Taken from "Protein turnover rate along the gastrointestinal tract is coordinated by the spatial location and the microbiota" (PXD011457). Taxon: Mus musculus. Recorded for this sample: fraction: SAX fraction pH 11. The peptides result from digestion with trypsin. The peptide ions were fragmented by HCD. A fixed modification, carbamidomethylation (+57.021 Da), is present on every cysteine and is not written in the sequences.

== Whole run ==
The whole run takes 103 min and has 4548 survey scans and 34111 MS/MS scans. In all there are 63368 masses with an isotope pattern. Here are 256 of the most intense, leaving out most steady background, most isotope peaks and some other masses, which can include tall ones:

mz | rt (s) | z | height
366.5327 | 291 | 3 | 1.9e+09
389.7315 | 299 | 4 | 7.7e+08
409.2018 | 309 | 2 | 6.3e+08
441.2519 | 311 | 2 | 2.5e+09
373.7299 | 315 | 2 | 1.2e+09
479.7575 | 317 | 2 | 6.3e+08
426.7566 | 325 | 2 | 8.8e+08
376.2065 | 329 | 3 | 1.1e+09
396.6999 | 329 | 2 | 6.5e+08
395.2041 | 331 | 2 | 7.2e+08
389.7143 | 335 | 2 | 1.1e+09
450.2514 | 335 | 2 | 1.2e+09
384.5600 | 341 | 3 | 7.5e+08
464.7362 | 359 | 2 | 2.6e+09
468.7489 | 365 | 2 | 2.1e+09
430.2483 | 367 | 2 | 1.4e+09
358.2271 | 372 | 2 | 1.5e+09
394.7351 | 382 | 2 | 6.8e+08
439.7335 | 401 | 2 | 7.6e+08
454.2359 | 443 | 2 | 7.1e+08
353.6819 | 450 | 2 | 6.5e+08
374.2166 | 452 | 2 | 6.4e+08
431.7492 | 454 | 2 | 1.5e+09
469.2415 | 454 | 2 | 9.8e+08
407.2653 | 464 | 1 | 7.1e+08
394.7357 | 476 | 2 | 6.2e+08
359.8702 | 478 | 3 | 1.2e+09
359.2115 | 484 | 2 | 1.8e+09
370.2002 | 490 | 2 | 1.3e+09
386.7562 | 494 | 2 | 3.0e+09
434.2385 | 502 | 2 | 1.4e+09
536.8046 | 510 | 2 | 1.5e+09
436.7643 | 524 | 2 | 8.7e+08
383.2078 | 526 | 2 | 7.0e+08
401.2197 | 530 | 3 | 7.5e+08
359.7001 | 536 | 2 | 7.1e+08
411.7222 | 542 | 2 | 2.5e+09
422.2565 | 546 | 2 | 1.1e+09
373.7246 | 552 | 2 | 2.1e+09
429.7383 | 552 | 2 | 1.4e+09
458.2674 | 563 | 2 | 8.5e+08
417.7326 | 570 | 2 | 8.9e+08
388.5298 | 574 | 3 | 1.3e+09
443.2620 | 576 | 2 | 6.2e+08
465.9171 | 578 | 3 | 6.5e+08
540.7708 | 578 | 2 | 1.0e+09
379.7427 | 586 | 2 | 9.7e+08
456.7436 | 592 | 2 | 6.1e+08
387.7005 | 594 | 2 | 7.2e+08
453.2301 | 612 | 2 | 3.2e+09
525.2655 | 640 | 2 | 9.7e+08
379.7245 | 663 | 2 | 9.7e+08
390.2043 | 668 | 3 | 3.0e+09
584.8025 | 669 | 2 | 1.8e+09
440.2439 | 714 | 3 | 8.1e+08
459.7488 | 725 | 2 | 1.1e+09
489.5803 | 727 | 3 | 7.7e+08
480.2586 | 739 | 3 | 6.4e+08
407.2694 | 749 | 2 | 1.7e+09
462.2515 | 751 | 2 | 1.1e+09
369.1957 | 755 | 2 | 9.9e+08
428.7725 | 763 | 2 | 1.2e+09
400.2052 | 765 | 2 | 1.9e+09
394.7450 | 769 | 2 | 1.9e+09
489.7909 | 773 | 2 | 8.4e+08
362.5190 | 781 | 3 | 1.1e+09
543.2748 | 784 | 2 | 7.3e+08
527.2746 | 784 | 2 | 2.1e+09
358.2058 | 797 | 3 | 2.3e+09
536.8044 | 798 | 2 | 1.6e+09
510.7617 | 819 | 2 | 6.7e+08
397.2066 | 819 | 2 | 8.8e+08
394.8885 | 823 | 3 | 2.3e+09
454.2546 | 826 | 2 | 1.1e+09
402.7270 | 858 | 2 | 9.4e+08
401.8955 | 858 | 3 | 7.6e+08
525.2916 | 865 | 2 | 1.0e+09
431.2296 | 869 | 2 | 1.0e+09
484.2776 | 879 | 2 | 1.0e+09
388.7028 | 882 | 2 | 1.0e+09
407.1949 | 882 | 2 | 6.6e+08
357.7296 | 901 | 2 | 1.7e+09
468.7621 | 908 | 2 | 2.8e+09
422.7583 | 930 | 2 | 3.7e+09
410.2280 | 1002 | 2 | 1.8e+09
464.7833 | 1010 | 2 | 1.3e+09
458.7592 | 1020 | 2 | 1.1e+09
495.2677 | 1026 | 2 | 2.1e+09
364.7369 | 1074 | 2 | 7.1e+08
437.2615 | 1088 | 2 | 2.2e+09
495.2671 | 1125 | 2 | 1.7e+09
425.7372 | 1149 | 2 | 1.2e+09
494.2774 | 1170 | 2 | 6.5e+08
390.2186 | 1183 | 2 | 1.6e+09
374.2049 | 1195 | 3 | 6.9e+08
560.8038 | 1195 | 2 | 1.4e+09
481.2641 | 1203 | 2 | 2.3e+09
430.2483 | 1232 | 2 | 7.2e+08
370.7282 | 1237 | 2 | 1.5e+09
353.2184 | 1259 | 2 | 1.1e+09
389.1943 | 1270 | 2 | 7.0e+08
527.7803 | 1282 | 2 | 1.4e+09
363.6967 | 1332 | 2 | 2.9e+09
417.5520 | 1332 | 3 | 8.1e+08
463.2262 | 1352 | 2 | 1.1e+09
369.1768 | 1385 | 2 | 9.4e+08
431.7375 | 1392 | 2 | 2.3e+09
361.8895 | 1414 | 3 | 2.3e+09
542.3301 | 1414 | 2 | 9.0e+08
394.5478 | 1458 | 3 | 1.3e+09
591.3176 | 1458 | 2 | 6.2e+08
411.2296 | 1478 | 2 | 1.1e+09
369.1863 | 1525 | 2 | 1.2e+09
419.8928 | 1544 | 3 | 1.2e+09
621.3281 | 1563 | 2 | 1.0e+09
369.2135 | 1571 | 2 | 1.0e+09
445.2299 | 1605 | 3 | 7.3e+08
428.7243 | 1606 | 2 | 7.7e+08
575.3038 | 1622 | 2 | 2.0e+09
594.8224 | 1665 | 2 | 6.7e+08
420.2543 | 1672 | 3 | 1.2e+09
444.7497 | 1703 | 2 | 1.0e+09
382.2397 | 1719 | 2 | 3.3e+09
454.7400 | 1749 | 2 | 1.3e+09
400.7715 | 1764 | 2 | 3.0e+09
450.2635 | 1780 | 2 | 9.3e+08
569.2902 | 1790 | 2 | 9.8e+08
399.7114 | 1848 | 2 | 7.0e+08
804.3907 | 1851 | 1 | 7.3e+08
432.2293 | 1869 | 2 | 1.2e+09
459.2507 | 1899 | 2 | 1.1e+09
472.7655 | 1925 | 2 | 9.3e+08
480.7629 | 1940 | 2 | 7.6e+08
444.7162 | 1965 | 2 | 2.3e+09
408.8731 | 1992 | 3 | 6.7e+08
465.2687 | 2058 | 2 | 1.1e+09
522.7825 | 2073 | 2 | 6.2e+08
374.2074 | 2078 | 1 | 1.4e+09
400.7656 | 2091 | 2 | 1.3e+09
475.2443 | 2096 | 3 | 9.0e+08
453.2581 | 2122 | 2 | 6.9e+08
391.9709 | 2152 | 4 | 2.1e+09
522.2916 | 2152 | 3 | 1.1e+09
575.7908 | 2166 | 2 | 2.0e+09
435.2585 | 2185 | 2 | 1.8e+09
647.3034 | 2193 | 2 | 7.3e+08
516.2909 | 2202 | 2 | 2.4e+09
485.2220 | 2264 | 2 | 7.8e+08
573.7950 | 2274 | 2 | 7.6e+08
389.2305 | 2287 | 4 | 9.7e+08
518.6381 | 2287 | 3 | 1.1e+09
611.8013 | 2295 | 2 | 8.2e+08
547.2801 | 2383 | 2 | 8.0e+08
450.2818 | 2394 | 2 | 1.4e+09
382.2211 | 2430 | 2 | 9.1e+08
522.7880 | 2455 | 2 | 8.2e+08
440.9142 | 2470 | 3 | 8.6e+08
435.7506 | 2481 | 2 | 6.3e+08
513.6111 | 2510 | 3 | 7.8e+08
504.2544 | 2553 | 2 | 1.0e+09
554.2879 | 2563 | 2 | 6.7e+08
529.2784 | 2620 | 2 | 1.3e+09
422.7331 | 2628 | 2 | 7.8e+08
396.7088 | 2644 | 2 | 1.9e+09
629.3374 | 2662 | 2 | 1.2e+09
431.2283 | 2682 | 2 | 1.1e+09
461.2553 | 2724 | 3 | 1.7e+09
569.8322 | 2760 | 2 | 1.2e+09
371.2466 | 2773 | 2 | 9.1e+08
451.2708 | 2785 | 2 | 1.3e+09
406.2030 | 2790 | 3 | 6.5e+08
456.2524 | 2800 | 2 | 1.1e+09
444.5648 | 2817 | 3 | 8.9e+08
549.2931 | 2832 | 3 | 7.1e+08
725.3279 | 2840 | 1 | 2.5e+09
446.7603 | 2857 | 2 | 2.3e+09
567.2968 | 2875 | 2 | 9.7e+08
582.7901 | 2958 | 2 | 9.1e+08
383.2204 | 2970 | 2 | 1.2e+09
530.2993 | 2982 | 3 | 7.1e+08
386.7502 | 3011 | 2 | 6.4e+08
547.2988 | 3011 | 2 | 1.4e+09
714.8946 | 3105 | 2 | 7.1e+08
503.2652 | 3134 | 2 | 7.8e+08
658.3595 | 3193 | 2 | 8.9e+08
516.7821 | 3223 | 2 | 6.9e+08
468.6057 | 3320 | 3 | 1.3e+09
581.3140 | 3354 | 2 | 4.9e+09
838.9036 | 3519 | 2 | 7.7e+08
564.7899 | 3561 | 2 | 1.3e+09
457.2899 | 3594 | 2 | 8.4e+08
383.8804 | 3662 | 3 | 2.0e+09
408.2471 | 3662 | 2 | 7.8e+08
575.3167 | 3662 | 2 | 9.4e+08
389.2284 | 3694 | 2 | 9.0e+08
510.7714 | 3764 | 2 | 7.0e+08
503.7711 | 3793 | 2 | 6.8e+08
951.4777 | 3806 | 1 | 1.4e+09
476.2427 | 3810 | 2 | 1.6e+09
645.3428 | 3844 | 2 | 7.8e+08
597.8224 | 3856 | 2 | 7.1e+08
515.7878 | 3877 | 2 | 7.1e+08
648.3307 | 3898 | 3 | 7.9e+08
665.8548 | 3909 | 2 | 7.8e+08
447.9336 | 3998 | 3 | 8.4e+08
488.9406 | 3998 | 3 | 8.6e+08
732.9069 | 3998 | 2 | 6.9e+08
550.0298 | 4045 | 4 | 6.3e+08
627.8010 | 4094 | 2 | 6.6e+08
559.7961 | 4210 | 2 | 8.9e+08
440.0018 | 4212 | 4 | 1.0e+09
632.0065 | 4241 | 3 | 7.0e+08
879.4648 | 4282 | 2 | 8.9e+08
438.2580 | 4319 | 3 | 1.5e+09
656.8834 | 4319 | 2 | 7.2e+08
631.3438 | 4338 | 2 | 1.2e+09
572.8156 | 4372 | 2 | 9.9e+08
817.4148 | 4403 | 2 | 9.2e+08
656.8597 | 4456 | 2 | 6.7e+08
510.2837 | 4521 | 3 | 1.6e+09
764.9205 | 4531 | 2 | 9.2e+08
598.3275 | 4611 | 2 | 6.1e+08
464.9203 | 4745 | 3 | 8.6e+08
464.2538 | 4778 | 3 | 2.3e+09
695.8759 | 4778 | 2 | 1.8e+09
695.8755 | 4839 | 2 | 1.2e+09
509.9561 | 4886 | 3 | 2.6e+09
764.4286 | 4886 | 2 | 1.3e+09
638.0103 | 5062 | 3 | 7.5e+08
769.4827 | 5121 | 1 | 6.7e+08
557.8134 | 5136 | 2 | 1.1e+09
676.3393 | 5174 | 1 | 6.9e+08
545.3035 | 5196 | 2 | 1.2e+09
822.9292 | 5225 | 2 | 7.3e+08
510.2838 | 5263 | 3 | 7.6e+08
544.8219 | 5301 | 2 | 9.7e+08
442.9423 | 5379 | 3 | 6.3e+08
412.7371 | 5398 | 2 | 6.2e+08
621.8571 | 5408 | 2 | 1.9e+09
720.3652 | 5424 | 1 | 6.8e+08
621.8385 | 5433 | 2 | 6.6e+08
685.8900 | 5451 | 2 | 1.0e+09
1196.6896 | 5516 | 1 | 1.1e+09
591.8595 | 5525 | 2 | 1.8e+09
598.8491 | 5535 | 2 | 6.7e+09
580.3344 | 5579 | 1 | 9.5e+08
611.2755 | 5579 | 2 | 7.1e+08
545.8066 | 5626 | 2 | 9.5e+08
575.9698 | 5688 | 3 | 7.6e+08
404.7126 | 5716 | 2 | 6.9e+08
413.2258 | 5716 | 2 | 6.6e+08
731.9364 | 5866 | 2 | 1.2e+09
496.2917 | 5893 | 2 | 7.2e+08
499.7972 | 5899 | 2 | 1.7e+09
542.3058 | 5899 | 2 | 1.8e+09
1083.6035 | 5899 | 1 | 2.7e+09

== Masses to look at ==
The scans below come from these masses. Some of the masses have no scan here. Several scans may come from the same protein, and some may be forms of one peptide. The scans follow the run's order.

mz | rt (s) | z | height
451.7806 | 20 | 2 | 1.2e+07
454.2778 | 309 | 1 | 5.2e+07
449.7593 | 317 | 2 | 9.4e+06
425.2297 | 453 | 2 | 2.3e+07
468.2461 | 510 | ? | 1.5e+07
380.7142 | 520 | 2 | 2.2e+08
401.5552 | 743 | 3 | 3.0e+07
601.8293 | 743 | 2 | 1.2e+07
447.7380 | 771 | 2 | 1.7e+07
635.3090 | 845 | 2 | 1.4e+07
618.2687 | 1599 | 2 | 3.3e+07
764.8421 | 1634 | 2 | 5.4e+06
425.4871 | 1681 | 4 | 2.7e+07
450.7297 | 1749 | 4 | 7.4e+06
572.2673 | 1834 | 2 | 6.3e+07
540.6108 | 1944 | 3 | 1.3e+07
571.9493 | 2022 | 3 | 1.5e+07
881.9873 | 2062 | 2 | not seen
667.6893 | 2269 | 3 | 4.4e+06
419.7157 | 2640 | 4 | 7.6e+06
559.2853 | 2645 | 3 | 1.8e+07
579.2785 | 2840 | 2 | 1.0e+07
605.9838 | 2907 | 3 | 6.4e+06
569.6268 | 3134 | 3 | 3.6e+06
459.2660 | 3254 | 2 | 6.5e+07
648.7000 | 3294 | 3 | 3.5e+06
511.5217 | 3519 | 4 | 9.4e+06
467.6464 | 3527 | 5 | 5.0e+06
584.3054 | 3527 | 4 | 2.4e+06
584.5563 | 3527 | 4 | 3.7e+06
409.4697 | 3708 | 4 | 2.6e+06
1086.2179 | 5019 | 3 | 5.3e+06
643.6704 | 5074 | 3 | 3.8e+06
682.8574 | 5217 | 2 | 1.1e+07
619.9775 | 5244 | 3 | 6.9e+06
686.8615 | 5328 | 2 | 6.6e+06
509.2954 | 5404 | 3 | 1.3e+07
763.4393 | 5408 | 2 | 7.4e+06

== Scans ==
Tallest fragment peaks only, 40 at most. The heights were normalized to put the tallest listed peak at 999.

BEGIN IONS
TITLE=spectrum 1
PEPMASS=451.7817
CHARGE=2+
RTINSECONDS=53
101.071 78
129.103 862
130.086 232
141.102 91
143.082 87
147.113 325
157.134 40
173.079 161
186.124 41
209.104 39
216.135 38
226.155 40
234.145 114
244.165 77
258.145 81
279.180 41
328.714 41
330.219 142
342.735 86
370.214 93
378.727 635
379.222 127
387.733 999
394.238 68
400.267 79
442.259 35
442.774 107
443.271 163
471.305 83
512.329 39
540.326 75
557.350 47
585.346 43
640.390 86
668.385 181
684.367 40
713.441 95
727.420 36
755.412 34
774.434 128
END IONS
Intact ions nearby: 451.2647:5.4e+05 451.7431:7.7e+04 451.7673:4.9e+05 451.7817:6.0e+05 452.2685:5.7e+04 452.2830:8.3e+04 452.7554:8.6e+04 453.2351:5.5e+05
Top candidate: unidentified

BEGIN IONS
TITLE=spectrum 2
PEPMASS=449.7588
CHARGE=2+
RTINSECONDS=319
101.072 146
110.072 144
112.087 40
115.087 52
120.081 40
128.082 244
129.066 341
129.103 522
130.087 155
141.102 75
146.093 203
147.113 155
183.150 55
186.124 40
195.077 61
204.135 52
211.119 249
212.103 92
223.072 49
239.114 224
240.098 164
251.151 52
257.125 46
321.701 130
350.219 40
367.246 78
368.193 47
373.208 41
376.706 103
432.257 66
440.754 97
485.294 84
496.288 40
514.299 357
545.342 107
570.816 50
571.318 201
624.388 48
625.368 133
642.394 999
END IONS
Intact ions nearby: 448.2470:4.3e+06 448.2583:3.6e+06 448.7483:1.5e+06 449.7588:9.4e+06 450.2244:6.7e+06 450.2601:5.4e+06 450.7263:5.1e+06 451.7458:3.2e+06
Top candidate: QQPLREK
Probability correct: 95%
Matched peaks: 147.11 is y1; 432.26 is y3; 545.34 is y4; 642.39 is y5; 321.70 is y5^2; 257.13 is b2; 376.71 is b6^2; 129.10 is y1-H2O; 130.09 is y1-NH3; 624.39 is y5-H2O; 625.37 is y5-NH3; 239.11 is b2-H2O; 240.10 is b2-NH3; 368.19 is b6-NH3^2; 101.07 is a1; 440.75 is precursor-H2O^2; 367.25 is PLR internal; 496.29 is PLRE internal; 112.09 is imm R-NH3

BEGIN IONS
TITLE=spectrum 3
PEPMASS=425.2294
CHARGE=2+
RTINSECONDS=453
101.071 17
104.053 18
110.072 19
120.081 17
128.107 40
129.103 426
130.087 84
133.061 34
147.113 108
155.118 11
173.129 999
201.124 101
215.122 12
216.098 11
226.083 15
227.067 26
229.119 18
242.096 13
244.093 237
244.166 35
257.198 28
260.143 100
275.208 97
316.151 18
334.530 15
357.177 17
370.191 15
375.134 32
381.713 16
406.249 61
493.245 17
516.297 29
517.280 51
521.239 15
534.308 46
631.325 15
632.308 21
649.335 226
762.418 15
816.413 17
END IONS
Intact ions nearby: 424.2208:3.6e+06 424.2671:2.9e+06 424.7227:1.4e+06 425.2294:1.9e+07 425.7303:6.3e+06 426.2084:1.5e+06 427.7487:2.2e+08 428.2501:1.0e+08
Top candidate: SLDQMKK
Probability correct: 99%
Matched peaks: 147.11 is y1; 275.21 is y2; 406.25 is y3; 534.31 is y4; 649.34 is y5; 762.42 is y6; 381.71 is y6^2; 201.12 is b2; 316.15 is b3; 129.10 is y1-H2O; 130.09 is y1-NH3; 257.20 is y2-H2O; 516.30 is y4-H2O; 517.28 is y4-NH3; 631.33 is y5-H2O; 632.31 is y5-NH3; 173.13 is a2; 216.10 is DQ-CO internal; 229.12 is LD internal; 244.09 is DQ internal; 260.14 is MK internal; 357.18 is LDQ internal; 375.13 is DQM internal; 101.07 is imm Q; 104.05 is imm M

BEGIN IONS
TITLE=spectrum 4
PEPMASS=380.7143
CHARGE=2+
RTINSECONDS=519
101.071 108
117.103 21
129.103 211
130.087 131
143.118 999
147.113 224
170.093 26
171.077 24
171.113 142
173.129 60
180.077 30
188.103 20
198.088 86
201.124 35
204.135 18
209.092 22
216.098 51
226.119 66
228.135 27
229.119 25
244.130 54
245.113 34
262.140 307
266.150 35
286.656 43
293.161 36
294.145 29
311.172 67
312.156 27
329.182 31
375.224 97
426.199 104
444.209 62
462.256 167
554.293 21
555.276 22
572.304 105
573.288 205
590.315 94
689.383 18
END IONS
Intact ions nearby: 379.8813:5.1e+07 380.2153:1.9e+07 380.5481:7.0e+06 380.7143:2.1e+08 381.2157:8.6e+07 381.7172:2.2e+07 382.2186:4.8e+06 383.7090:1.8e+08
Top candidate: AVQSLDK
Probability correct: 90%
Matched peaks: 147.11 is y1; 262.14 is y2; 375.22 is y3; 462.26 is y4; 590.32 is y5; 689.38 is y6; 171.11 is b2; 129.10 is y1-H2O; 130.09 is y1-NH3; 244.13 is y2-H2O; 245.11 is y2-NH3; 572.30 is y5-H2O; 573.29 is y5-NH3; 286.66 is y5-H2O^2; 143.12 is a2; 173.13 is SL-CO internal; 188.10 is QS-CO internal; 198.09 is QS-H2O internal; 201.12 is SL internal; 216.10 is QS internal; 228.14 is VQ internal; 229.12 is LD internal; 311.17 is QSL-H2O internal; 329.18 is QSL internal; 444.21 is QSLD internal; 101.07 is imm Q

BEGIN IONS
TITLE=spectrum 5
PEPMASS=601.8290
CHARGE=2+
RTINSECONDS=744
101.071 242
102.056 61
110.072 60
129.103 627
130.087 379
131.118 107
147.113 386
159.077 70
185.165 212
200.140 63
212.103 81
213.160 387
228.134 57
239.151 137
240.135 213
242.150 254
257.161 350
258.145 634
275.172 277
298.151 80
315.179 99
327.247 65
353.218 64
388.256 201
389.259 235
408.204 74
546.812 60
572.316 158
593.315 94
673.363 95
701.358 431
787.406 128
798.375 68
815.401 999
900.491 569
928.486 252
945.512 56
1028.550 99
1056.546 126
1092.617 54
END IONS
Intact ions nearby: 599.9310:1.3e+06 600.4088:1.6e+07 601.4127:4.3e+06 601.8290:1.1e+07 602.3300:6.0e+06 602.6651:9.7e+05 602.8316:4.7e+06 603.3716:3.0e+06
Top candidate: ASRVSAENLQK
Probability correct: 99%
Matched peaks: 147.11 is y1; 275.17 is y2; 388.26 is y3; 159.08 is b2; 315.18 is b3; 572.32 is b6; 701.36 is b7; 815.40 is b8; 408.20 is b8^2; 928.49 is b9; 1056.55 is b10; 129.10 is y1-H2O; 130.09 is y1-NH3; 257.16 is y2-H2O; 258.15 is y2-NH3; 298.15 is b3-NH3; 798.38 is b8-NH3; 673.36 is a7; 787.41 is a8; 900.49 is a9; 1028.55 is a10; 593.32 is precursor-NH3^2; 200.14 is NL-CO internal; 228.13 is NL internal; 242.15 is LQ internal; 101.07 is imm Q; 102.06 is imm E

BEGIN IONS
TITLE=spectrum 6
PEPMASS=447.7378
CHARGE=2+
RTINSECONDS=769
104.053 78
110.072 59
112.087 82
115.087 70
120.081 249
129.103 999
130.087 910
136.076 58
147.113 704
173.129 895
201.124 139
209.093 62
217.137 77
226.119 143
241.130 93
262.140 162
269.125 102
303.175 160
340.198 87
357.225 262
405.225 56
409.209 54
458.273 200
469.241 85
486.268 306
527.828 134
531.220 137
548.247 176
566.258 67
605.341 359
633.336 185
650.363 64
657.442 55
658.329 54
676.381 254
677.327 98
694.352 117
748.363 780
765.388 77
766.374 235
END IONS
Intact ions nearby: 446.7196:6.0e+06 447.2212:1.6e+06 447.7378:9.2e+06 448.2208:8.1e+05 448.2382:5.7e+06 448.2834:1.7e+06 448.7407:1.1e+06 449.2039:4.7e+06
Top candidate: SIREFDK
Probability correct: 99%
Matched peaks: 147.11 is y1; 262.14 is y2; 409.21 is y3; 694.35 is y5; 201.12 is b2; 357.23 is b3; 486.27 is b4; 633.34 is b5; 748.36 is b6; 129.10 is y1-H2O; 130.09 is y1-NH3; 677.33 is y5-NH3; 340.20 is b3-NH3; 469.24 is b4-NH3; 173.13 is a2; 458.27 is a4; 605.34 is a5; 548.25 is REFD internal; 112.09 is imm R-NH3; 120.08 is imm F

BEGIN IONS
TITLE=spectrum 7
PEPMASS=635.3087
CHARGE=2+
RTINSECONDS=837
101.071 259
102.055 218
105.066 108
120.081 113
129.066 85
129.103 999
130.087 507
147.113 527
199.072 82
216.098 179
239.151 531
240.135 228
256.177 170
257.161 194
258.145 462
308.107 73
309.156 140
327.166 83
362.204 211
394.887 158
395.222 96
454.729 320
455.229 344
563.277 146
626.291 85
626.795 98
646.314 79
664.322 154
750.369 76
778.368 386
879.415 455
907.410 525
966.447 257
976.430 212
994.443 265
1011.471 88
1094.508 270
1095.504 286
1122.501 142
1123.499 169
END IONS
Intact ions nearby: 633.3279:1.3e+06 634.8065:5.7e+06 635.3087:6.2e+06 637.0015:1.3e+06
Top candidate: no peptide assigned

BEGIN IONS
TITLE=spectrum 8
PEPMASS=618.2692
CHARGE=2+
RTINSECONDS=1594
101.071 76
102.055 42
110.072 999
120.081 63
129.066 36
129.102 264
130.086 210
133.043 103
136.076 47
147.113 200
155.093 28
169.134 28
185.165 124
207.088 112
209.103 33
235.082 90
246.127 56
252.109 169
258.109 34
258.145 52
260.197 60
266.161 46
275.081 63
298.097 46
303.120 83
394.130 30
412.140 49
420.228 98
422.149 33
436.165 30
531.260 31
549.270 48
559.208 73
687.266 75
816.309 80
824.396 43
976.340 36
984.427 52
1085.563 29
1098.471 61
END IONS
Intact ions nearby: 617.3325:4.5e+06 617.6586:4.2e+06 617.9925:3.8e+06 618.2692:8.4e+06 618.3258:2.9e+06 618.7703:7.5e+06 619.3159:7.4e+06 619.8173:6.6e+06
Top candidate: HNCFQECLK
Probability correct: 99%
Matched peaks: 147.11 is y1; 260.20 is y2; 420.23 is y3; 549.27 is y4; 824.40 is y6; 984.43 is y7; 1098.47 is y8; 252.11 is b2; 412.14 is b3; 559.21 is b4; 687.27 is b5; 816.31 is b6; 976.34 is b7; 129.10 is y1-H2O; 130.09 is y1-NH3; 531.26 is y4-H2O; 235.08 is b2-NH3; 394.13 is b3-H2O; 258.11 is QE internal; 275.08 is NC internal; 422.15 is NCF internal; 436.17 is CFQ internal; 101.07 is imm Q; 102.06 is imm E; 110.07 is imm H; 120.08 is imm F; 133.04 is imm C(cam)

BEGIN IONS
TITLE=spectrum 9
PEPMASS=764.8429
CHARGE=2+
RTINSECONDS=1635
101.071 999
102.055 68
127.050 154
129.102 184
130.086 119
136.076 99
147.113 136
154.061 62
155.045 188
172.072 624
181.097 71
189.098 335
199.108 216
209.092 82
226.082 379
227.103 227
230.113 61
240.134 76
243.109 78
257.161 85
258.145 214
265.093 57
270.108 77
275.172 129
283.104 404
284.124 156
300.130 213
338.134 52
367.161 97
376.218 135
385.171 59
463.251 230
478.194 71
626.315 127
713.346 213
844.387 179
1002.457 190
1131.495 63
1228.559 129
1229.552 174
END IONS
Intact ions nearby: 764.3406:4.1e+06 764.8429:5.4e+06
Top candidate: no reliable match
Part of the spectrum fits: GNQPEGTMSYSTQK/2 at m/z 764.34, with 147.11 is y1; 172.07 is b2; 275.17 is y2; 300.13 is b3; 376.22 is y3; 463.25 is y4; 626.32 is y5; 713.35 is y6; 844.39 is y7; 1002.46 is y9; 1131.50 is y10; 1228.56 is y11

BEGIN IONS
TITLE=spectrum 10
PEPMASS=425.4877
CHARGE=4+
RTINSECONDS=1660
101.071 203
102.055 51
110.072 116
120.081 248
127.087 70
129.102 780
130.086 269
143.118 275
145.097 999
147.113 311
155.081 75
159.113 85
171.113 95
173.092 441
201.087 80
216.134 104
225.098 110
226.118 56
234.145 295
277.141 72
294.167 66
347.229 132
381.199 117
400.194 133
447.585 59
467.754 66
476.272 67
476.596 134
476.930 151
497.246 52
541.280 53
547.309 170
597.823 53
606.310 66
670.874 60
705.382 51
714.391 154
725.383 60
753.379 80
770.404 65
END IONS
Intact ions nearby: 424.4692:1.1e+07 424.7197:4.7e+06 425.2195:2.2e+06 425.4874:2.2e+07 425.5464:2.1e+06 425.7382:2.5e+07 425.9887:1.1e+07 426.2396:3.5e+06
Top candidate: TAVSHRPGAFKAELSK
Probability correct: 99%
Matched peaks: 147.11 is y1; 234.15 is y2; 347.23 is y3; 476.27 is y4; 547.31 is y5; 670.87 is y12^2; 447.59 is y12^3; 714.39 is y13^2; 476.60 is y13^3; 173.09 is b2; 129.10 is y1-H2O; 130.09 is y1-NH3; 216.13 is y2-H2O; 705.38 is y13-H2O^2; 155.08 is b2-H2O; 145.10 is a2; 143.12 is AV-CO internal; 171.11 is AV internal; 201.09 is AE internal; 225.10 is SH internal; 226.12 is PGA internal; 294.17 is HR internal; 381.20 is SHR internal; 102.06 is imm E; 110.07 is imm H; 120.08 is imm F; 476.93 is y13^3 isotope

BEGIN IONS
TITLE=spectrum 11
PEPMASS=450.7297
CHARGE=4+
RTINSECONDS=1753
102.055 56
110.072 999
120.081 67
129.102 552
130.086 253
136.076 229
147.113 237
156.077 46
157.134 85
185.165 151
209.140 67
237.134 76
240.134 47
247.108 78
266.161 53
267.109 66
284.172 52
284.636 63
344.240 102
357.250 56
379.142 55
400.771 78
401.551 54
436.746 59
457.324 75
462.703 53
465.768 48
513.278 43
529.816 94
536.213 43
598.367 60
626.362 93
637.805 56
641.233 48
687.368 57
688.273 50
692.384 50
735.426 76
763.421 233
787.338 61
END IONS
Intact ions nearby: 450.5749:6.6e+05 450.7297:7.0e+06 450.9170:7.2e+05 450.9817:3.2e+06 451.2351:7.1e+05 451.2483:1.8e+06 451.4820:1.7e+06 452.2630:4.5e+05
Top candidate: LADRGIIHHVCDEHK
Probability correct: 99%
Matched peaks: 147.11 is y1; 284.17 is y2; 688.27 is y5; 787.34 is y6; 462.70 is y7^2; 513.28 is b5; 626.36 is b6; 129.10 is y1-H2O; 130.09 is y1-NH3; 266.16 is y2-H2O; 157.13 is a2; 598.37 is a6; 209.14 is HV-CO internal; 237.13 is HV internal; 267.11 is EH internal; 102.06 is imm E; 110.07 is imm H

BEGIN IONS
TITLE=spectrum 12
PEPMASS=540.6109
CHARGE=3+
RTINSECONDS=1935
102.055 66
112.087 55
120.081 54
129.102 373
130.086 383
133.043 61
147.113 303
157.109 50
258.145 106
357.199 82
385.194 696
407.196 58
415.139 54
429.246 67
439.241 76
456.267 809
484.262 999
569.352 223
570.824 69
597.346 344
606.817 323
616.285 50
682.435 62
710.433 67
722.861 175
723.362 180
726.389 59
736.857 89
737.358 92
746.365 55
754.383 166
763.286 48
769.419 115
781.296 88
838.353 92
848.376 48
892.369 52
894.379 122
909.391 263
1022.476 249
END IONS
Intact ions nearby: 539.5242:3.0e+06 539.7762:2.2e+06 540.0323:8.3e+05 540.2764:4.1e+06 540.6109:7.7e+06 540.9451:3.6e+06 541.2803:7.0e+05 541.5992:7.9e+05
Top candidate: RGGNVILACRDMEK with an M+1 precursor
Probability correct: 99%
Matched peaks: 147.11 is y1; 407.20 is y3; 838.35 is y6; 909.39 is y7; 1022.48 is y8; 385.19 is b4; 484.26 is b5; 597.35 is b6; 710.43 is b7; 606.82 is b11^2; 736.86 is b13^2; 129.10 is y1-H2O; 130.09 is y1-NH3; 258.15 is y2-H2O; 892.37 is y7-NH3; 722.86 is y13-H2O^2; 357.20 is a4; 456.27 is a5; 569.35 is a6; 682.44 is a7; 102.06 is imm E; 112.09 is imm R-NH3; 133.04 is imm C(cam); 723.36 is y13-H2O^2 isotope; 737.36 is b13^2 isotope

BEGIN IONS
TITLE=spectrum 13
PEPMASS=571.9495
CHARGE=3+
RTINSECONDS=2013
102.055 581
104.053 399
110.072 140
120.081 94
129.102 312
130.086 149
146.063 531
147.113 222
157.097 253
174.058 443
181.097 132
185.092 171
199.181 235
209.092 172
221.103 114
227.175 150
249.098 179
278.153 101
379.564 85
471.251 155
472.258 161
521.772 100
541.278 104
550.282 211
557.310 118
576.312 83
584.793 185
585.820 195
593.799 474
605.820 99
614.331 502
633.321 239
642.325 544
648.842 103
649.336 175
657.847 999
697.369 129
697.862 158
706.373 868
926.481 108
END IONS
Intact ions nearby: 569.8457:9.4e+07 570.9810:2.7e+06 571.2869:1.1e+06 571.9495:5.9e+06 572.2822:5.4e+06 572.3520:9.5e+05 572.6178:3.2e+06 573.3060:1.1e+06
Top candidate: (+42.01)-MEPSGGGLGPGRGTRDK
Probability correct: 99%
Matched peaks: 147.11 is y1; 576.31 is y5; 472.26 is y9^2; 557.31 is y11^2; 585.82 is y12^2; 614.33 is y13^2; 657.85 is y14^2; 706.37 is y15^2; 471.25 is y15^3; 174.06 is b1; 129.10 is y1-H2O; 130.09 is y1-NH3; 926.48 is y9-NH3; 605.82 is y13-NH3^2; 648.84 is y14-H2O^2; 649.34 is y14-NH3^2; 697.37 is y15-H2O^2; 697.86 is y15-NH3^2; 146.06 is a1; 157.10 is PS-CO internal; 185.09 is PS internal; 102.06 is imm E; 104.05 is imm M

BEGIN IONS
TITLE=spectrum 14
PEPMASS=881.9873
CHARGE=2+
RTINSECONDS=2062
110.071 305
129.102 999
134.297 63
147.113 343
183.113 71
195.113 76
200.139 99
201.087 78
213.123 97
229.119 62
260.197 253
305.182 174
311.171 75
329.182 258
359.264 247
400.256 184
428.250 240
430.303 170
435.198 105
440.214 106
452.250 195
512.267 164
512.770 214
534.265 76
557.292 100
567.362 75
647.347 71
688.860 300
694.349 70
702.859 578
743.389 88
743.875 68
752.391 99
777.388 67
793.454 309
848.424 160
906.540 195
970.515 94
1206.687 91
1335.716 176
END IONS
Top candidate: KAEVEGKDLPEHAVLK
Probability correct: 99%
Matched peaks: 147.11 is y1; 260.20 is y2; 359.26 is y3; 430.30 is y4; 567.36 is y5; 793.45 is y7; 906.54 is y8; 1206.69 is y11; 1335.72 is y12; 200.14 is b2; 329.18 is b3; 428.25 is b4; 557.29 is b5; 970.52 is b9; 702.86 is b13^2; 752.39 is b14^2; 129.10 is y1-H2O; 183.11 is b2-NH3; 311.17 is b3-H2O; 694.35 is b13-NH3^2; 743.39 is b14-H2O^2; 743.88 is b14-NH3^2; 400.26 is a4; 201.09 is AE internal; 229.12 is EV internal; 435.20 is PEHA internal; 534.27 is PEHAV internal; 647.35 is PEHAVL internal; 110.07 is imm H

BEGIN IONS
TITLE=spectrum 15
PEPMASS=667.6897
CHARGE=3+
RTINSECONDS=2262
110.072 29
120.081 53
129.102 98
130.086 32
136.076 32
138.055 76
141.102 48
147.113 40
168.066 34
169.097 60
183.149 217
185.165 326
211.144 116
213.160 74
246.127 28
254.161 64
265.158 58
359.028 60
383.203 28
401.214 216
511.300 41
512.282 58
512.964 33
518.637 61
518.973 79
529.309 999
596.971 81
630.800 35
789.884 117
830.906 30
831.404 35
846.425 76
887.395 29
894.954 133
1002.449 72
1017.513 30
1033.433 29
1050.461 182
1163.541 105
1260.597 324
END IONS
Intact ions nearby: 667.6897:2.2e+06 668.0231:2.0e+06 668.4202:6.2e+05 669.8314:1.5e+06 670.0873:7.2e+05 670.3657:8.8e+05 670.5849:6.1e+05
Top candidate: VIPLYGRGSTGQQDPREK
Probability correct: 90%
Matched peaks: 147.11 is y1; 529.31 is y4; 265.16 is y4^2; 789.88 is y14^2; 846.43 is y15^2; 894.95 is y16^2; 596.97 is y16^3; 213.16 is b2; 129.10 is y1-H2O; 130.09 is y1-NH3; 511.30 is y4-H2O; 512.28 is y4-NH3; 185.17 is a2; 183.15 is IP-CO internal; 211.14 is IP internal; 254.16 is PR internal; 383.20 is PRE internal; 136.08 is imm Y

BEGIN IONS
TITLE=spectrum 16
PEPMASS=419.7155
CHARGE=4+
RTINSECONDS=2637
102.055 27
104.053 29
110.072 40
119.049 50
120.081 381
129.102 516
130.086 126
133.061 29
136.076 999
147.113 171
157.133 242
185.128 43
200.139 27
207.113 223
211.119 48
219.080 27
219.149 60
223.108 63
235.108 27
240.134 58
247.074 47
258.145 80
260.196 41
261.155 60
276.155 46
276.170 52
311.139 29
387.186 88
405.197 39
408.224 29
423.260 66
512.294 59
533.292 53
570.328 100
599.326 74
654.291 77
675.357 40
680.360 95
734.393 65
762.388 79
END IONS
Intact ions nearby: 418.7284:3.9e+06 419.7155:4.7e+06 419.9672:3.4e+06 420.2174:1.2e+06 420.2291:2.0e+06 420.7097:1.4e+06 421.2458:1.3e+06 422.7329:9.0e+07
Top candidate: AYARIGNSYFKEEK
Probability correct: 90%
Matched peaks: 147.11 is y1; 276.16 is y2; 405.20 is y3; 533.29 is y4; 680.36 is y5; 235.11 is b2; 129.10 is y1-H2O; 130.09 is y1-NH3; 258.15 is y2-H2O; 387.19 is y3-H2O; 207.11 is a2; 276.17 is FK internal; 311.14 is YF internal; 102.06 is imm E; 120.08 is imm F; 136.08 is imm Y

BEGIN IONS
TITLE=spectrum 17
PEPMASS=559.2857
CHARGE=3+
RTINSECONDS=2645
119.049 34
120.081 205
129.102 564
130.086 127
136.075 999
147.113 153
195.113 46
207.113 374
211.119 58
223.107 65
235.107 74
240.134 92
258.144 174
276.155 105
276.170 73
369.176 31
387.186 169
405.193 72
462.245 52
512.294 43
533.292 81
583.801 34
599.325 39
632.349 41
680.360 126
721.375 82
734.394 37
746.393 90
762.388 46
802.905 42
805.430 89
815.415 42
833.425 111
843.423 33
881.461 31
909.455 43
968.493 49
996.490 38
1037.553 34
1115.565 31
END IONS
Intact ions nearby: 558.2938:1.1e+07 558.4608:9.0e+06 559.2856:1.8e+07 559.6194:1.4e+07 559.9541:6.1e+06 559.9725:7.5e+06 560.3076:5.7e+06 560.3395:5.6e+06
The same neutral mass as scan 16, in a different charge state and at about the same time. Recurring here: scan 16's b2, y1, y2, y3, y4 and y5.
Top candidate: AYARIGNSYFKEEK
Probability correct: 99%
Matched peaks: 147.11 is y1; 276.16 is y2; 405.19 is y3; 533.29 is y4; 680.36 is y5; 843.42 is y6; 721.38 is y12^2; 802.91 is y13^2; 235.11 is b2; 462.25 is b4; 632.35 is b6; 746.39 is b7; 833.43 is b8; 996.49 is b9; 129.10 is y1-H2O; 130.09 is y1-NH3; 258.14 is y2-H2O; 387.19 is y3-H2O; 815.42 is b8-H2O; 207.11 is a2; 805.43 is a8; 968.49 is a9; 276.17 is FK internal; 120.08 is imm F; 136.08 is imm Y

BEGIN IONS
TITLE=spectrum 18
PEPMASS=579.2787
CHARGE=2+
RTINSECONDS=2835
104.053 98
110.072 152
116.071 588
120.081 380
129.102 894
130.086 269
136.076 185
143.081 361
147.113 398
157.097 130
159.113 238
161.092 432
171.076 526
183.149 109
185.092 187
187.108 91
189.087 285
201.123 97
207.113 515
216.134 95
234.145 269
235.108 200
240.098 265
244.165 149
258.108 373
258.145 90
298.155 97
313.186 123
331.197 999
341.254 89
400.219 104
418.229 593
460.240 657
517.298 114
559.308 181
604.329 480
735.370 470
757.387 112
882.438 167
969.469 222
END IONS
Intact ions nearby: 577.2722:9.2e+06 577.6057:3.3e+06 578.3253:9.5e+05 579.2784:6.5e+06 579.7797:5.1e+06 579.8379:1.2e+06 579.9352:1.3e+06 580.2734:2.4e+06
Top candidate: STSFMSVSPSK
Probability correct: 99%
Matched peaks: 147.11 is y1; 234.15 is y2; 331.20 is y3; 418.23 is y4; 517.30 is y5; 604.33 is y6; 735.37 is y7; 882.44 is y8; 969.47 is y9; 189.09 is b2; 129.10 is y1-H2O; 130.09 is y1-NH3; 216.13 is y2-H2O; 313.19 is y3-H2O; 400.22 is y4-H2O; 171.08 is b2-H2O; 258.11 is b3-H2O; 161.09 is a2; 157.10 is SP-CO internal; 159.11 is SV-CO internal; 185.09 is SP internal; 187.11 is SV internal; 207.11 is SF-CO internal; 235.11 is SF internal; 104.05 is imm M; 120.08 is imm F

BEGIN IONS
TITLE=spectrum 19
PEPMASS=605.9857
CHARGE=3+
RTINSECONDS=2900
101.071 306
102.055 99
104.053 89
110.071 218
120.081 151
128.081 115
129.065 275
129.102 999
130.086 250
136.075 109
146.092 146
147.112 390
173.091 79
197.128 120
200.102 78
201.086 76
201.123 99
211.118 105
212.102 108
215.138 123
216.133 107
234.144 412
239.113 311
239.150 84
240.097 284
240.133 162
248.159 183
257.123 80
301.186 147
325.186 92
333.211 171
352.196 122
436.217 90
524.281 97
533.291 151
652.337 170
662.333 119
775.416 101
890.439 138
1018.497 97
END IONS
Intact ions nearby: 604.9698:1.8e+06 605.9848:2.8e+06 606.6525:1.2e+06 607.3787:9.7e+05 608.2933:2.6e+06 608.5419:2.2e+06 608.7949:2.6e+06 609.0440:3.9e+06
Top candidate: QQITAQKQDLEAEVSK
Probability correct: 99%
Matched peaks: 147.11 is y1; 234.14 is y2; 333.21 is y3; 533.29 is y5; 662.33 is y6; 775.42 is y7; 890.44 is y8; 1018.50 is y9; 257.12 is b2; 129.10 is y1-H2O; 130.09 is y1-NH3; 216.13 is y2-H2O; 239.11 is b2-H2O; 240.10 is b2-NH3; 352.20 is b3-H2O; 524.28 is b5-H2O; 652.34 is b6-H2O; 101.07 is a1; 173.09 is TA internal; 197.13 is IT-H2O internal; 200.10 is AQ internal; 201.09 is EA internal; 215.14 is IT internal; 102.06 is imm E

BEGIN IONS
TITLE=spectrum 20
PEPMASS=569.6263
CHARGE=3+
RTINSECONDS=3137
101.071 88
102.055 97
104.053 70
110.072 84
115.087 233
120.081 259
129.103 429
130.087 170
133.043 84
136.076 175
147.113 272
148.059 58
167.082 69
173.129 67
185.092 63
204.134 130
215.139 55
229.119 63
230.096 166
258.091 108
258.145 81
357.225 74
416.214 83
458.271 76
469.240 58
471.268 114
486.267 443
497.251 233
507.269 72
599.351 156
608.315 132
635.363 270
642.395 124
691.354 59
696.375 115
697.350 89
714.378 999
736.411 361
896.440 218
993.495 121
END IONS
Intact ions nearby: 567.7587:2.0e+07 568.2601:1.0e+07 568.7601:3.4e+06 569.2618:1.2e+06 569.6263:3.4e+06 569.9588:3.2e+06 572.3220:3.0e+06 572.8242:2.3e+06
Top candidate: RSLELDPCTGFQRK
Probability correct: 99%
Matched peaks: 147.11 is y1; 635.36 is y5; 736.41 is y6; 896.44 is y7; 993.50 is y8; 497.25 is y8^2; 357.23 is b3; 486.27 is b4; 599.35 is b5; 714.38 is b6; 129.10 is y1-H2O; 130.09 is y1-NH3; 469.24 is b4-NH3; 697.35 is b6-NH3; 458.27 is a4; 229.12 is LD internal; 230.10 is PC-CO internal; 258.09 is PC internal; 101.07 is imm Q; 102.06 is imm E; 120.08 is imm F; 133.04 is imm C(cam)

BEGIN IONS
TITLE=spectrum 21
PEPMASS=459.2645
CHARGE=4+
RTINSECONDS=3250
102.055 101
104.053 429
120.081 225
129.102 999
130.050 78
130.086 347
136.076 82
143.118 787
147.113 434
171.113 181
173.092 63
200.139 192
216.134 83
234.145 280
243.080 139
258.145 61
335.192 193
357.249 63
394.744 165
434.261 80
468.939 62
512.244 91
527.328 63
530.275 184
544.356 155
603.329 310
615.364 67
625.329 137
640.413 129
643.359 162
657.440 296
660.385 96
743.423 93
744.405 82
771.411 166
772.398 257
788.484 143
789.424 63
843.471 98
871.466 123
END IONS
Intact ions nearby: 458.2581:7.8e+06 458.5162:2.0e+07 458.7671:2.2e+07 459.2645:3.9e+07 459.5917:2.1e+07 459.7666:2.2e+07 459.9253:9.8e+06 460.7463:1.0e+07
Top candidate: no peptide assigned

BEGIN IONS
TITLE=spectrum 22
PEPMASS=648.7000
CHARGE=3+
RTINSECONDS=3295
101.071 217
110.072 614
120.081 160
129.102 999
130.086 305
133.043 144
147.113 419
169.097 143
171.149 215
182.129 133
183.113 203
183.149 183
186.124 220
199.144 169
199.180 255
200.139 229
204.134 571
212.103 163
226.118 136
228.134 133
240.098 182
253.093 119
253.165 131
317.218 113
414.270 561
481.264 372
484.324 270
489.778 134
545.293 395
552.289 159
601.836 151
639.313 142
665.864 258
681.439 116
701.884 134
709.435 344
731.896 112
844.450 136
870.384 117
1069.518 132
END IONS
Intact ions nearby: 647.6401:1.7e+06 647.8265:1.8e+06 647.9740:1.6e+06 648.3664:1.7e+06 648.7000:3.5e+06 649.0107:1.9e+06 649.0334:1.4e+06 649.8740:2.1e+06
Top candidate: LRLTPQHDQIQAQPLGK with an M+1 precursor
Probability correct: 99%
Matched peaks: 147.11 is y1; 204.13 is y2; 317.22 is y3; 414.27 is y4; 484.32 is b4; 709.44 is b6; 481.26 is b8^2; 545.29 is b9^2; 601.84 is b10^2; 665.86 is b11^2; 129.10 is y1-H2O; 130.09 is y1-NH3; 186.12 is y2-H2O; 253.17 is b2-NH3; 681.44 is a6; 226.12 is PQ internal; 253.09 is HD internal; 101.07 is imm Q; 110.07 is imm H

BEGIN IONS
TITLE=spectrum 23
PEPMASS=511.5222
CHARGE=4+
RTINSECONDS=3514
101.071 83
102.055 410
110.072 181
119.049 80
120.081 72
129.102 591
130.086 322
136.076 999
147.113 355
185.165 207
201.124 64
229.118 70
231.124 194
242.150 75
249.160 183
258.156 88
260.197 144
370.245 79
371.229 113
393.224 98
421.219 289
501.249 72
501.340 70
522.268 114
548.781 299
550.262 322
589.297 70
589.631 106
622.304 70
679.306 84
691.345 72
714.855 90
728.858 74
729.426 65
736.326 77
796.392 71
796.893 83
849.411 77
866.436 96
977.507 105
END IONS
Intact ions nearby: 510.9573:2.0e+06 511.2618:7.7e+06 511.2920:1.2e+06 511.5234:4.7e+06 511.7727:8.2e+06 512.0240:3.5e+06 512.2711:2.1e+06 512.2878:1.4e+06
Top candidate: RTYEEGLKHEANNLQLK
Probability correct: 99%
Matched peaks: 147.11 is y1; 260.20 is y2; 501.34 is y4; 729.43 is y6; 258.16 is b2; 421.22 is b3; 550.26 is b4; 679.31 is b5; 736.33 is b6; 849.41 is b7; 977.51 is b8; 622.30 is b10^2; 129.10 is y1-H2O; 130.09 is y1-NH3; 370.25 is y3-H2O; 371.23 is y3-NH3; 548.78 is b9-H2O^2; 393.22 is a3; 522.27 is a4; 242.15 is LQ internal; 101.07 is imm Q; 102.06 is imm E; 110.07 is imm H; 136.08 is imm Y

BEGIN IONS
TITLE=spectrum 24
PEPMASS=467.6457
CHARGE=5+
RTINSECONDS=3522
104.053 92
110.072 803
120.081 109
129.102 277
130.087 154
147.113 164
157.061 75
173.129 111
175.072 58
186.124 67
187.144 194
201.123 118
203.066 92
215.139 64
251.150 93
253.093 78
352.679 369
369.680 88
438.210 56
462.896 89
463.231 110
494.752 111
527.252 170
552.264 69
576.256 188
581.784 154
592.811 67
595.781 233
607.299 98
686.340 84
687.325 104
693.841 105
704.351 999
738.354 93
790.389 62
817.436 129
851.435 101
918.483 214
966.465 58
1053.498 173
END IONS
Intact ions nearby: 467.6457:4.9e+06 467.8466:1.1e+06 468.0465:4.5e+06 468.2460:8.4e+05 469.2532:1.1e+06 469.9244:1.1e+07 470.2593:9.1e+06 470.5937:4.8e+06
Top candidate: ISDLHRESIDHLTIPSRCGK
Probability correct: 90%
Matched peaks: 147.11 is y1; 607.30 is y5; 704.35 is y6; 352.68 is y6^2; 817.44 is y7; 918.48 is y8; 201.12 is b2; 851.44 is b7; 129.10 is y1-H2O; 130.09 is y1-NH3; 186.12 is y2-H2O; 686.34 is y6-H2O; 687.33 is y6-NH3; 173.13 is a2; 175.07 is SD-CO internal; 187.14 is LT-CO internal; 203.07 is SD internal; 215.14 is LT internal; 251.15 is LH internal; 253.09 is DH internal; 110.07 is imm H

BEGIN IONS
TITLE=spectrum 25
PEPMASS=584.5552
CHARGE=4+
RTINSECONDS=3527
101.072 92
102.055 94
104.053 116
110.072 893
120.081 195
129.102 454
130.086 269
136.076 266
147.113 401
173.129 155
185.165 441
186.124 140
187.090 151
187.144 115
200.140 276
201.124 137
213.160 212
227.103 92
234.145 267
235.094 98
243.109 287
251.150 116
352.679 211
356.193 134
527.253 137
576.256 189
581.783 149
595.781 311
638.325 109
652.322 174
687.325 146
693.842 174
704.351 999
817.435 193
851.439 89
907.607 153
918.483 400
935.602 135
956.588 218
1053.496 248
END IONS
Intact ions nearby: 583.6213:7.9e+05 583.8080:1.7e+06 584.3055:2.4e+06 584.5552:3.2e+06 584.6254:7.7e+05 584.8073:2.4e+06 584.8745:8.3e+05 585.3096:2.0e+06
Top candidate: ISDLHRESIDHLTIPSRCGK with an M+1 precursor
Probability correct: 90%
Matched peaks: 147.11 is y1; 704.35 is y6; 352.68 is y6^2; 817.44 is y7; 918.48 is y8; 201.12 is b2; 851.44 is b7; 652.32 is b11^2; 129.10 is y1-H2O; 130.09 is y1-NH3; 186.12 is y2-H2O; 687.33 is y6-NH3; 173.13 is a2; 251.15 is LH internal; 102.06 is imm E; 110.07 is imm H

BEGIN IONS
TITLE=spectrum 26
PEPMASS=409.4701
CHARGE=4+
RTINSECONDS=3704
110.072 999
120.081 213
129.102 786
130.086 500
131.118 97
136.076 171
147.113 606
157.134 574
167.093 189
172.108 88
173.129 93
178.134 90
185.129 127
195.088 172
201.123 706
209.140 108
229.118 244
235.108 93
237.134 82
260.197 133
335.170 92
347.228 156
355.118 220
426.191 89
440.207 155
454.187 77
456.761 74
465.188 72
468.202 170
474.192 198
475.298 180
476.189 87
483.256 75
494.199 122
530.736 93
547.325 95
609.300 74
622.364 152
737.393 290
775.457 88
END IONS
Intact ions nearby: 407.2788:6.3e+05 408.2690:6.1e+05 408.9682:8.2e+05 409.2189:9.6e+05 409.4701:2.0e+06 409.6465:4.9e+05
Top candidate: LCGHVPGHSDILSLK with an M+2 precursor
Probability correct: 99%
Matched peaks: 147.11 is y1; 260.20 is y2; 347.23 is y3; 775.46 is y7; 456.76 is y8^2; 468.20 is b4; 530.74 is b10^2; 129.10 is y1-H2O; 130.09 is y1-NH3; 440.21 is a4; 355.12 is CGH internal; 454.19 is CGHV internal; 494.20 is PGHSD internal; 110.07 is imm H

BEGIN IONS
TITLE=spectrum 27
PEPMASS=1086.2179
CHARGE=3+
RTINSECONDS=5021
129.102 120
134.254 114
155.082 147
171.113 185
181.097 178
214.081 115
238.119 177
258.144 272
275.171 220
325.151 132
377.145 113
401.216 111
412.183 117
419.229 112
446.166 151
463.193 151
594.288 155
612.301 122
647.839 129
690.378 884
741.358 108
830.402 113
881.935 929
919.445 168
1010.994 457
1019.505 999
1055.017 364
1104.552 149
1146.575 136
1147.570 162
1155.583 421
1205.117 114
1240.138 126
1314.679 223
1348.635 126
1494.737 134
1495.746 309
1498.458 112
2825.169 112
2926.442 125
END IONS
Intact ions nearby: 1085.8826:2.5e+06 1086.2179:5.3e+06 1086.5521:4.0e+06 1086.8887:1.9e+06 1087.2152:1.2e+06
Top candidate: SSGPTSLFAVTVAPPGARQGQQQAGGDGKTEQK with an M+1 precursor
Probability correct: 60%
Runners-up: another sequence or form (40%)
Matched peaks: 275.17 is y2; 690.38 is y6; 919.45 is y9; 1019.51 is y20^2; 1055.02 is y21^2; 1104.55 is y22^2; 1240.14 is y25^2; 129.10 is y1-H2O; 258.14 is y2-NH3; 1010.99 is y20-NH3^2; 1146.58 is y23-NH3^2; 214.08 is b3-H2O; 412.18 is b5-H2O; 612.30 is b7-H2O; 830.40 is b9-H2O; 155.08 is GP internal; 171.11 is AV internal; 419.23 is SLFA internal

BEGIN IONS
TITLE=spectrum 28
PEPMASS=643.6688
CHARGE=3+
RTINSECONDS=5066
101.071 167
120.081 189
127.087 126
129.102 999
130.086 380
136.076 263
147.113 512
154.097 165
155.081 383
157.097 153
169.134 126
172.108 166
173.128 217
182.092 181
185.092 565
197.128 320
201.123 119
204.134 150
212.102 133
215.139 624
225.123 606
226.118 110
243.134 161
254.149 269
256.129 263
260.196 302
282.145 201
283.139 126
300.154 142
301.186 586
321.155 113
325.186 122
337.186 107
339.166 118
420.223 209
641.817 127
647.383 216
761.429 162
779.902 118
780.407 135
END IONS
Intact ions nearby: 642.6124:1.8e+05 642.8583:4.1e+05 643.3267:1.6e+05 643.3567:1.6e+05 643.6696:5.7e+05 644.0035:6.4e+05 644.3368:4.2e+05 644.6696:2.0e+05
Top candidate: ELGAPGPSVCSLAFNKPGK
Probability correct: 90%
Matched peaks: 147.11 is y1; 204.13 is y2; 301.19 is y3; 761.43 is y7; 779.90 is y15^2; 243.13 is b2; 300.15 is b3; 129.10 is y1-H2O; 130.09 is y1-NH3; 337.19 is y6-NH3^2; 225.12 is b2-H2O; 282.15 is b3-H2O; 215.14 is a2; 226.12 is GAP internal; 283.14 is GAPG internal; 339.17 is PGPS internal; 120.08 is imm F; 780.41 is y15^2 isotope

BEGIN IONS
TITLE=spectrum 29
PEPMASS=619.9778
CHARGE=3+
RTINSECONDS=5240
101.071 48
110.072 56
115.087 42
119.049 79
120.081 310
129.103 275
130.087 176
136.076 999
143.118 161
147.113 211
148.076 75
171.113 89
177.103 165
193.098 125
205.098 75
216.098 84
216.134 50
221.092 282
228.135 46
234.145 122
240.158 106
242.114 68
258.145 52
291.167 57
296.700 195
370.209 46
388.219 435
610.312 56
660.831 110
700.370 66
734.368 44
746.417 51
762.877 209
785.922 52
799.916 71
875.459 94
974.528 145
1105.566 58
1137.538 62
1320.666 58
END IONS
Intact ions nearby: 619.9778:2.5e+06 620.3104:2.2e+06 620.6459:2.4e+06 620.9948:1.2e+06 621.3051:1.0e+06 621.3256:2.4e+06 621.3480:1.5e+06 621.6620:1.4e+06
Top candidate: YGIGFTNMVERTTPGSK
Probability correct: 99%
Matched peaks: 147.11 is y1; 234.15 is y2; 291.17 is y3; 388.22 is y4; 746.42 is y7; 875.46 is y8; 974.53 is y9; 1105.57 is y10; 610.31 is y11^2; 1320.67 is y12; 660.83 is y12^2; 734.37 is y13^2; 762.88 is y14^2; 221.09 is b2; 129.10 is y1-H2O; 130.09 is y1-NH3; 216.13 is y2-H2O; 370.21 is y4-H2O; 193.10 is a2; 143.12 is GI-CO internal; 171.11 is GI internal; 177.10 is GF-CO internal; 205.10 is GF internal; 216.10 is TN internal; 228.14 is GIG internal; 242.11 is PGS internal; 120.08 is imm F; 136.08 is imm Y

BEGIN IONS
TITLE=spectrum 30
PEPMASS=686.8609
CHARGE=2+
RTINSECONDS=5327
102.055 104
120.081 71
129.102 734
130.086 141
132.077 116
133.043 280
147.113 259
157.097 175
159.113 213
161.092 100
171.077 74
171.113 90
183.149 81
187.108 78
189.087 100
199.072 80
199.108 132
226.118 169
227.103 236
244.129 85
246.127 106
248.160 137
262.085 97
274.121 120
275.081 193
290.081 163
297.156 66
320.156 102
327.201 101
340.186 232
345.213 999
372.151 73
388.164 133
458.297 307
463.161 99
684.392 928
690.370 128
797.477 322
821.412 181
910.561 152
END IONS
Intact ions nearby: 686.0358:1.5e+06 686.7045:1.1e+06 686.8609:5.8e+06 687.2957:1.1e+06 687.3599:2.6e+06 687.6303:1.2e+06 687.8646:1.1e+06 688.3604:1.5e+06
Top candidate: TSNCLLPELPTK
Probability correct: 99%
Matched peaks: 147.11 is y1; 248.16 is y2; 345.21 is y3; 458.30 is y4; 684.39 is y6; 797.48 is y7; 910.56 is y8; 189.09 is b2; 463.16 is b4; 129.10 is y1-H2O; 130.09 is y1-NH3; 327.20 is y3-H2O; 171.08 is b2-H2O; 161.09 is a2; 171.11 is PT-CO internal; 199.11 is PT internal; 227.10 is PE internal; 246.13 is CL-CO internal; 274.12 is CL internal; 275.08 is NC internal; 340.19 is LPE internal; 388.16 is NCL internal; 102.06 is imm E; 133.04 is imm C(cam)

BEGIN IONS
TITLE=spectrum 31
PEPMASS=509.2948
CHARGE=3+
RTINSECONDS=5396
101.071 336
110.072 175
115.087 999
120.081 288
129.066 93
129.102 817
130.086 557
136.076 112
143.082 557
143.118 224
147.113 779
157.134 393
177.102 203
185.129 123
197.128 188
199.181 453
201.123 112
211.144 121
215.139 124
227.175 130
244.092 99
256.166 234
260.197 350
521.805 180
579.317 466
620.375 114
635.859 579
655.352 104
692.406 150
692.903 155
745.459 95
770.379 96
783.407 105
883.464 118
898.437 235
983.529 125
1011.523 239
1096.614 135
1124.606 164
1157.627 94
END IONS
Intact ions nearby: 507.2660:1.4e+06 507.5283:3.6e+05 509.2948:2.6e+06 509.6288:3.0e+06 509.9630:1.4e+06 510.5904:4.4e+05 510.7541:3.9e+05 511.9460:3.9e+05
Top candidate: AALLDQIREGAQLK
Probability correct: 90%
Matched peaks: 147.11 is y1; 260.20 is y2; 521.81 is y9^2; 1157.63 is y10; 579.32 is y10^2; 635.86 is y11^2; 692.41 is y12^2; 143.08 is b2; 256.17 is b3; 129.10 is y1-H2O; 130.09 is y1-NH3; 115.09 is a2; 129.07 is GA internal; 157.13 is AL-CO internal; 185.13 is AL internal; 199.18 is LL-CO internal; 227.18 is LL internal; 244.09 is DQ internal; 101.07 is imm Q; 692.90 is y12^2 isotope

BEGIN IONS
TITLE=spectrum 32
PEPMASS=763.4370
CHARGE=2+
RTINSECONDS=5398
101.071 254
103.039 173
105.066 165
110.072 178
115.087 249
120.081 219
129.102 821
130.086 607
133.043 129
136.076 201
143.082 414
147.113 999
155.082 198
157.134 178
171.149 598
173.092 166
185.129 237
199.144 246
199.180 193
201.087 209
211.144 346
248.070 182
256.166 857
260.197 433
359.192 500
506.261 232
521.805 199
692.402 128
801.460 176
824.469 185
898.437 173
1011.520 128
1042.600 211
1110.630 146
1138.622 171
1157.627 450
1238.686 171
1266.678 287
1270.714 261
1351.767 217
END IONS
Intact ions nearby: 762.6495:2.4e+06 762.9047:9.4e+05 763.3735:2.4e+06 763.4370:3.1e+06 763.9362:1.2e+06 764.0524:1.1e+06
The same neutral mass as scan 31, in a different charge state and at about the same time. Recurring here: that scan's b2, b3, y1, y2, y9^2, y10 and y12^2.
Top candidate: AALLDQIREGAQLK
Probability correct: 99%
Matched peaks: 147.11 is y1; 260.20 is y2; 801.46 is y7; 1042.60 is y9; 521.81 is y9^2; 1157.63 is y10; 1270.71 is y11; 692.40 is y12^2; 143.08 is b2; 256.17 is b3; 1138.62 is b11; 1266.68 is b12; 129.10 is y1-H2O; 130.09 is y1-NH3; 115.09 is a2; 1110.63 is a11; 1238.69 is a12; 157.13 is AL-CO internal; 185.13 is AL internal; 101.07 is imm Q

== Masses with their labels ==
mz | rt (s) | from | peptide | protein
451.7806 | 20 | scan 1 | unknown | -
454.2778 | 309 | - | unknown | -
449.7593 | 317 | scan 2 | QQPLREK | Diaph1
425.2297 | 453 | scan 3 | SLDQMKK | Diaph1
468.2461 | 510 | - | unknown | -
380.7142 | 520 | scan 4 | AVQSLDK | Arpc5
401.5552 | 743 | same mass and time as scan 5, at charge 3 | ASRVSAENLQK | Diaph1
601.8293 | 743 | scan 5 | ASRVSAENLQK | Diaph1
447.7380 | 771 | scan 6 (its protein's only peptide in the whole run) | SIREFDK | Abhd3 (rests on one peptide)
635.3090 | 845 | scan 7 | unknown | -
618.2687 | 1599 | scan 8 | HNCFQECLK | Iars1
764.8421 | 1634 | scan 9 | unknown | -
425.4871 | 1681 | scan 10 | TAVSHRPGAFKAELSK | Mydgf
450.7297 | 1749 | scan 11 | LADRGIIHHVCDEHK | Deptor
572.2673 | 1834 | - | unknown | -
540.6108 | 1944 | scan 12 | RGGNVILACRDMEK with an M+1 precursor | Rdh13
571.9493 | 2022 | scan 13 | (+42.01)-MEPSGGGLGPGRGTRDK | Diaph1
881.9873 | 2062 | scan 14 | KAEVEGKDLPEHAVLK | Hnrnpu
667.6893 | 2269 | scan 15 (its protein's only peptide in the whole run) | VIPLYGRGSTGQQDPREK | Rnf185 (rests on one peptide)
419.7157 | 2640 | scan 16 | AYARIGNSYFKEEK | Stip1
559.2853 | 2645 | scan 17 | AYARIGNSYFKEEK | Stip1
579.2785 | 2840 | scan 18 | STSFMSVSPSK | Deptor
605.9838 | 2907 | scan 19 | QQITAQKQDLEAEVSK | Diaph1
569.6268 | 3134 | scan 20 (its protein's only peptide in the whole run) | RSLELDPCTGFQRK | Parn (rests on one peptide)
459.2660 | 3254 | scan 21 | unknown | -
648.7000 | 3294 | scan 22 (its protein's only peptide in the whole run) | LRLTPQHDQIQAQPLGK with an M+1 precursor | Dcp1a (rests on one peptide)
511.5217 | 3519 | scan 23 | RTYEEGLKHEANNLQLK | Stip1
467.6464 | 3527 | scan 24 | ISDLHRESIDHLTIPSRCGK | Iars1
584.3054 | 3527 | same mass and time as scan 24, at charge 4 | ISDLHRESIDHLTIPSRCGK | Iars1
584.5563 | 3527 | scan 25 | ISDLHRESIDHLTIPSRCGK with an M+1 precursor | Iars1
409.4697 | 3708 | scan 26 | LCGHVPGHSDILSLK with an M+2 precursor | Tep1
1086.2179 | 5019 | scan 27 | SSGPTSLFAVTVAPPGARQGQQQAGGDGKTEQK with an M+1 precursor (uncertain) | Hnrnpu, if the peptide is right
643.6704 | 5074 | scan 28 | ELGAPGPSVCSLAFNKPGK | Tep1
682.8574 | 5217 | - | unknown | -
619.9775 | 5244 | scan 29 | YGIGFTNMVERTTPGSK | Tdg
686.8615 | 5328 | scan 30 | TSNCLLPELPTK | Tep1
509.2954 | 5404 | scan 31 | AALLDQIREGAQLK | Wasl
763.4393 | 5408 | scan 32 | AALLDQIREGAQLK | Wasl

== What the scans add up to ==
- Scans 2, 3, 5, 13 and 19: 5 peptides of Protein diaphanous homolog 1 (Diaph1, O08808). These scans cover residues 1-17, 101-107, 519-534 and 1030-1047 of its 1255 residues.
- Scans 8, 24 and 25: 2 peptides of Isoleucine--tRNA ligase, cytoplasmic (Iars1, Q8BU30). These scans cover residues 25-33 and 495-514 of its 1262 residues.
- Scans 11 and 18: 2 peptides of DEP domain-containing mTOR-interacting protein (Deptor, Q570Y9). These scans cover residues 92-106 and 258-268 of its 409 residues.
- Scans 16, 17 and 23: 2 peptides of Stress-induced-phosphoprotein 1 (Stip1, Q60864). These scans cover residues 93-109 and 302-315 of its 543 residues.
- Scans 26, 28 and 30: 3 peptides of Telomerase protein component 1 (Tep1, P97499). These scans cover residues 4-18, 146-157 and 1844-1862 of its 2629 residues.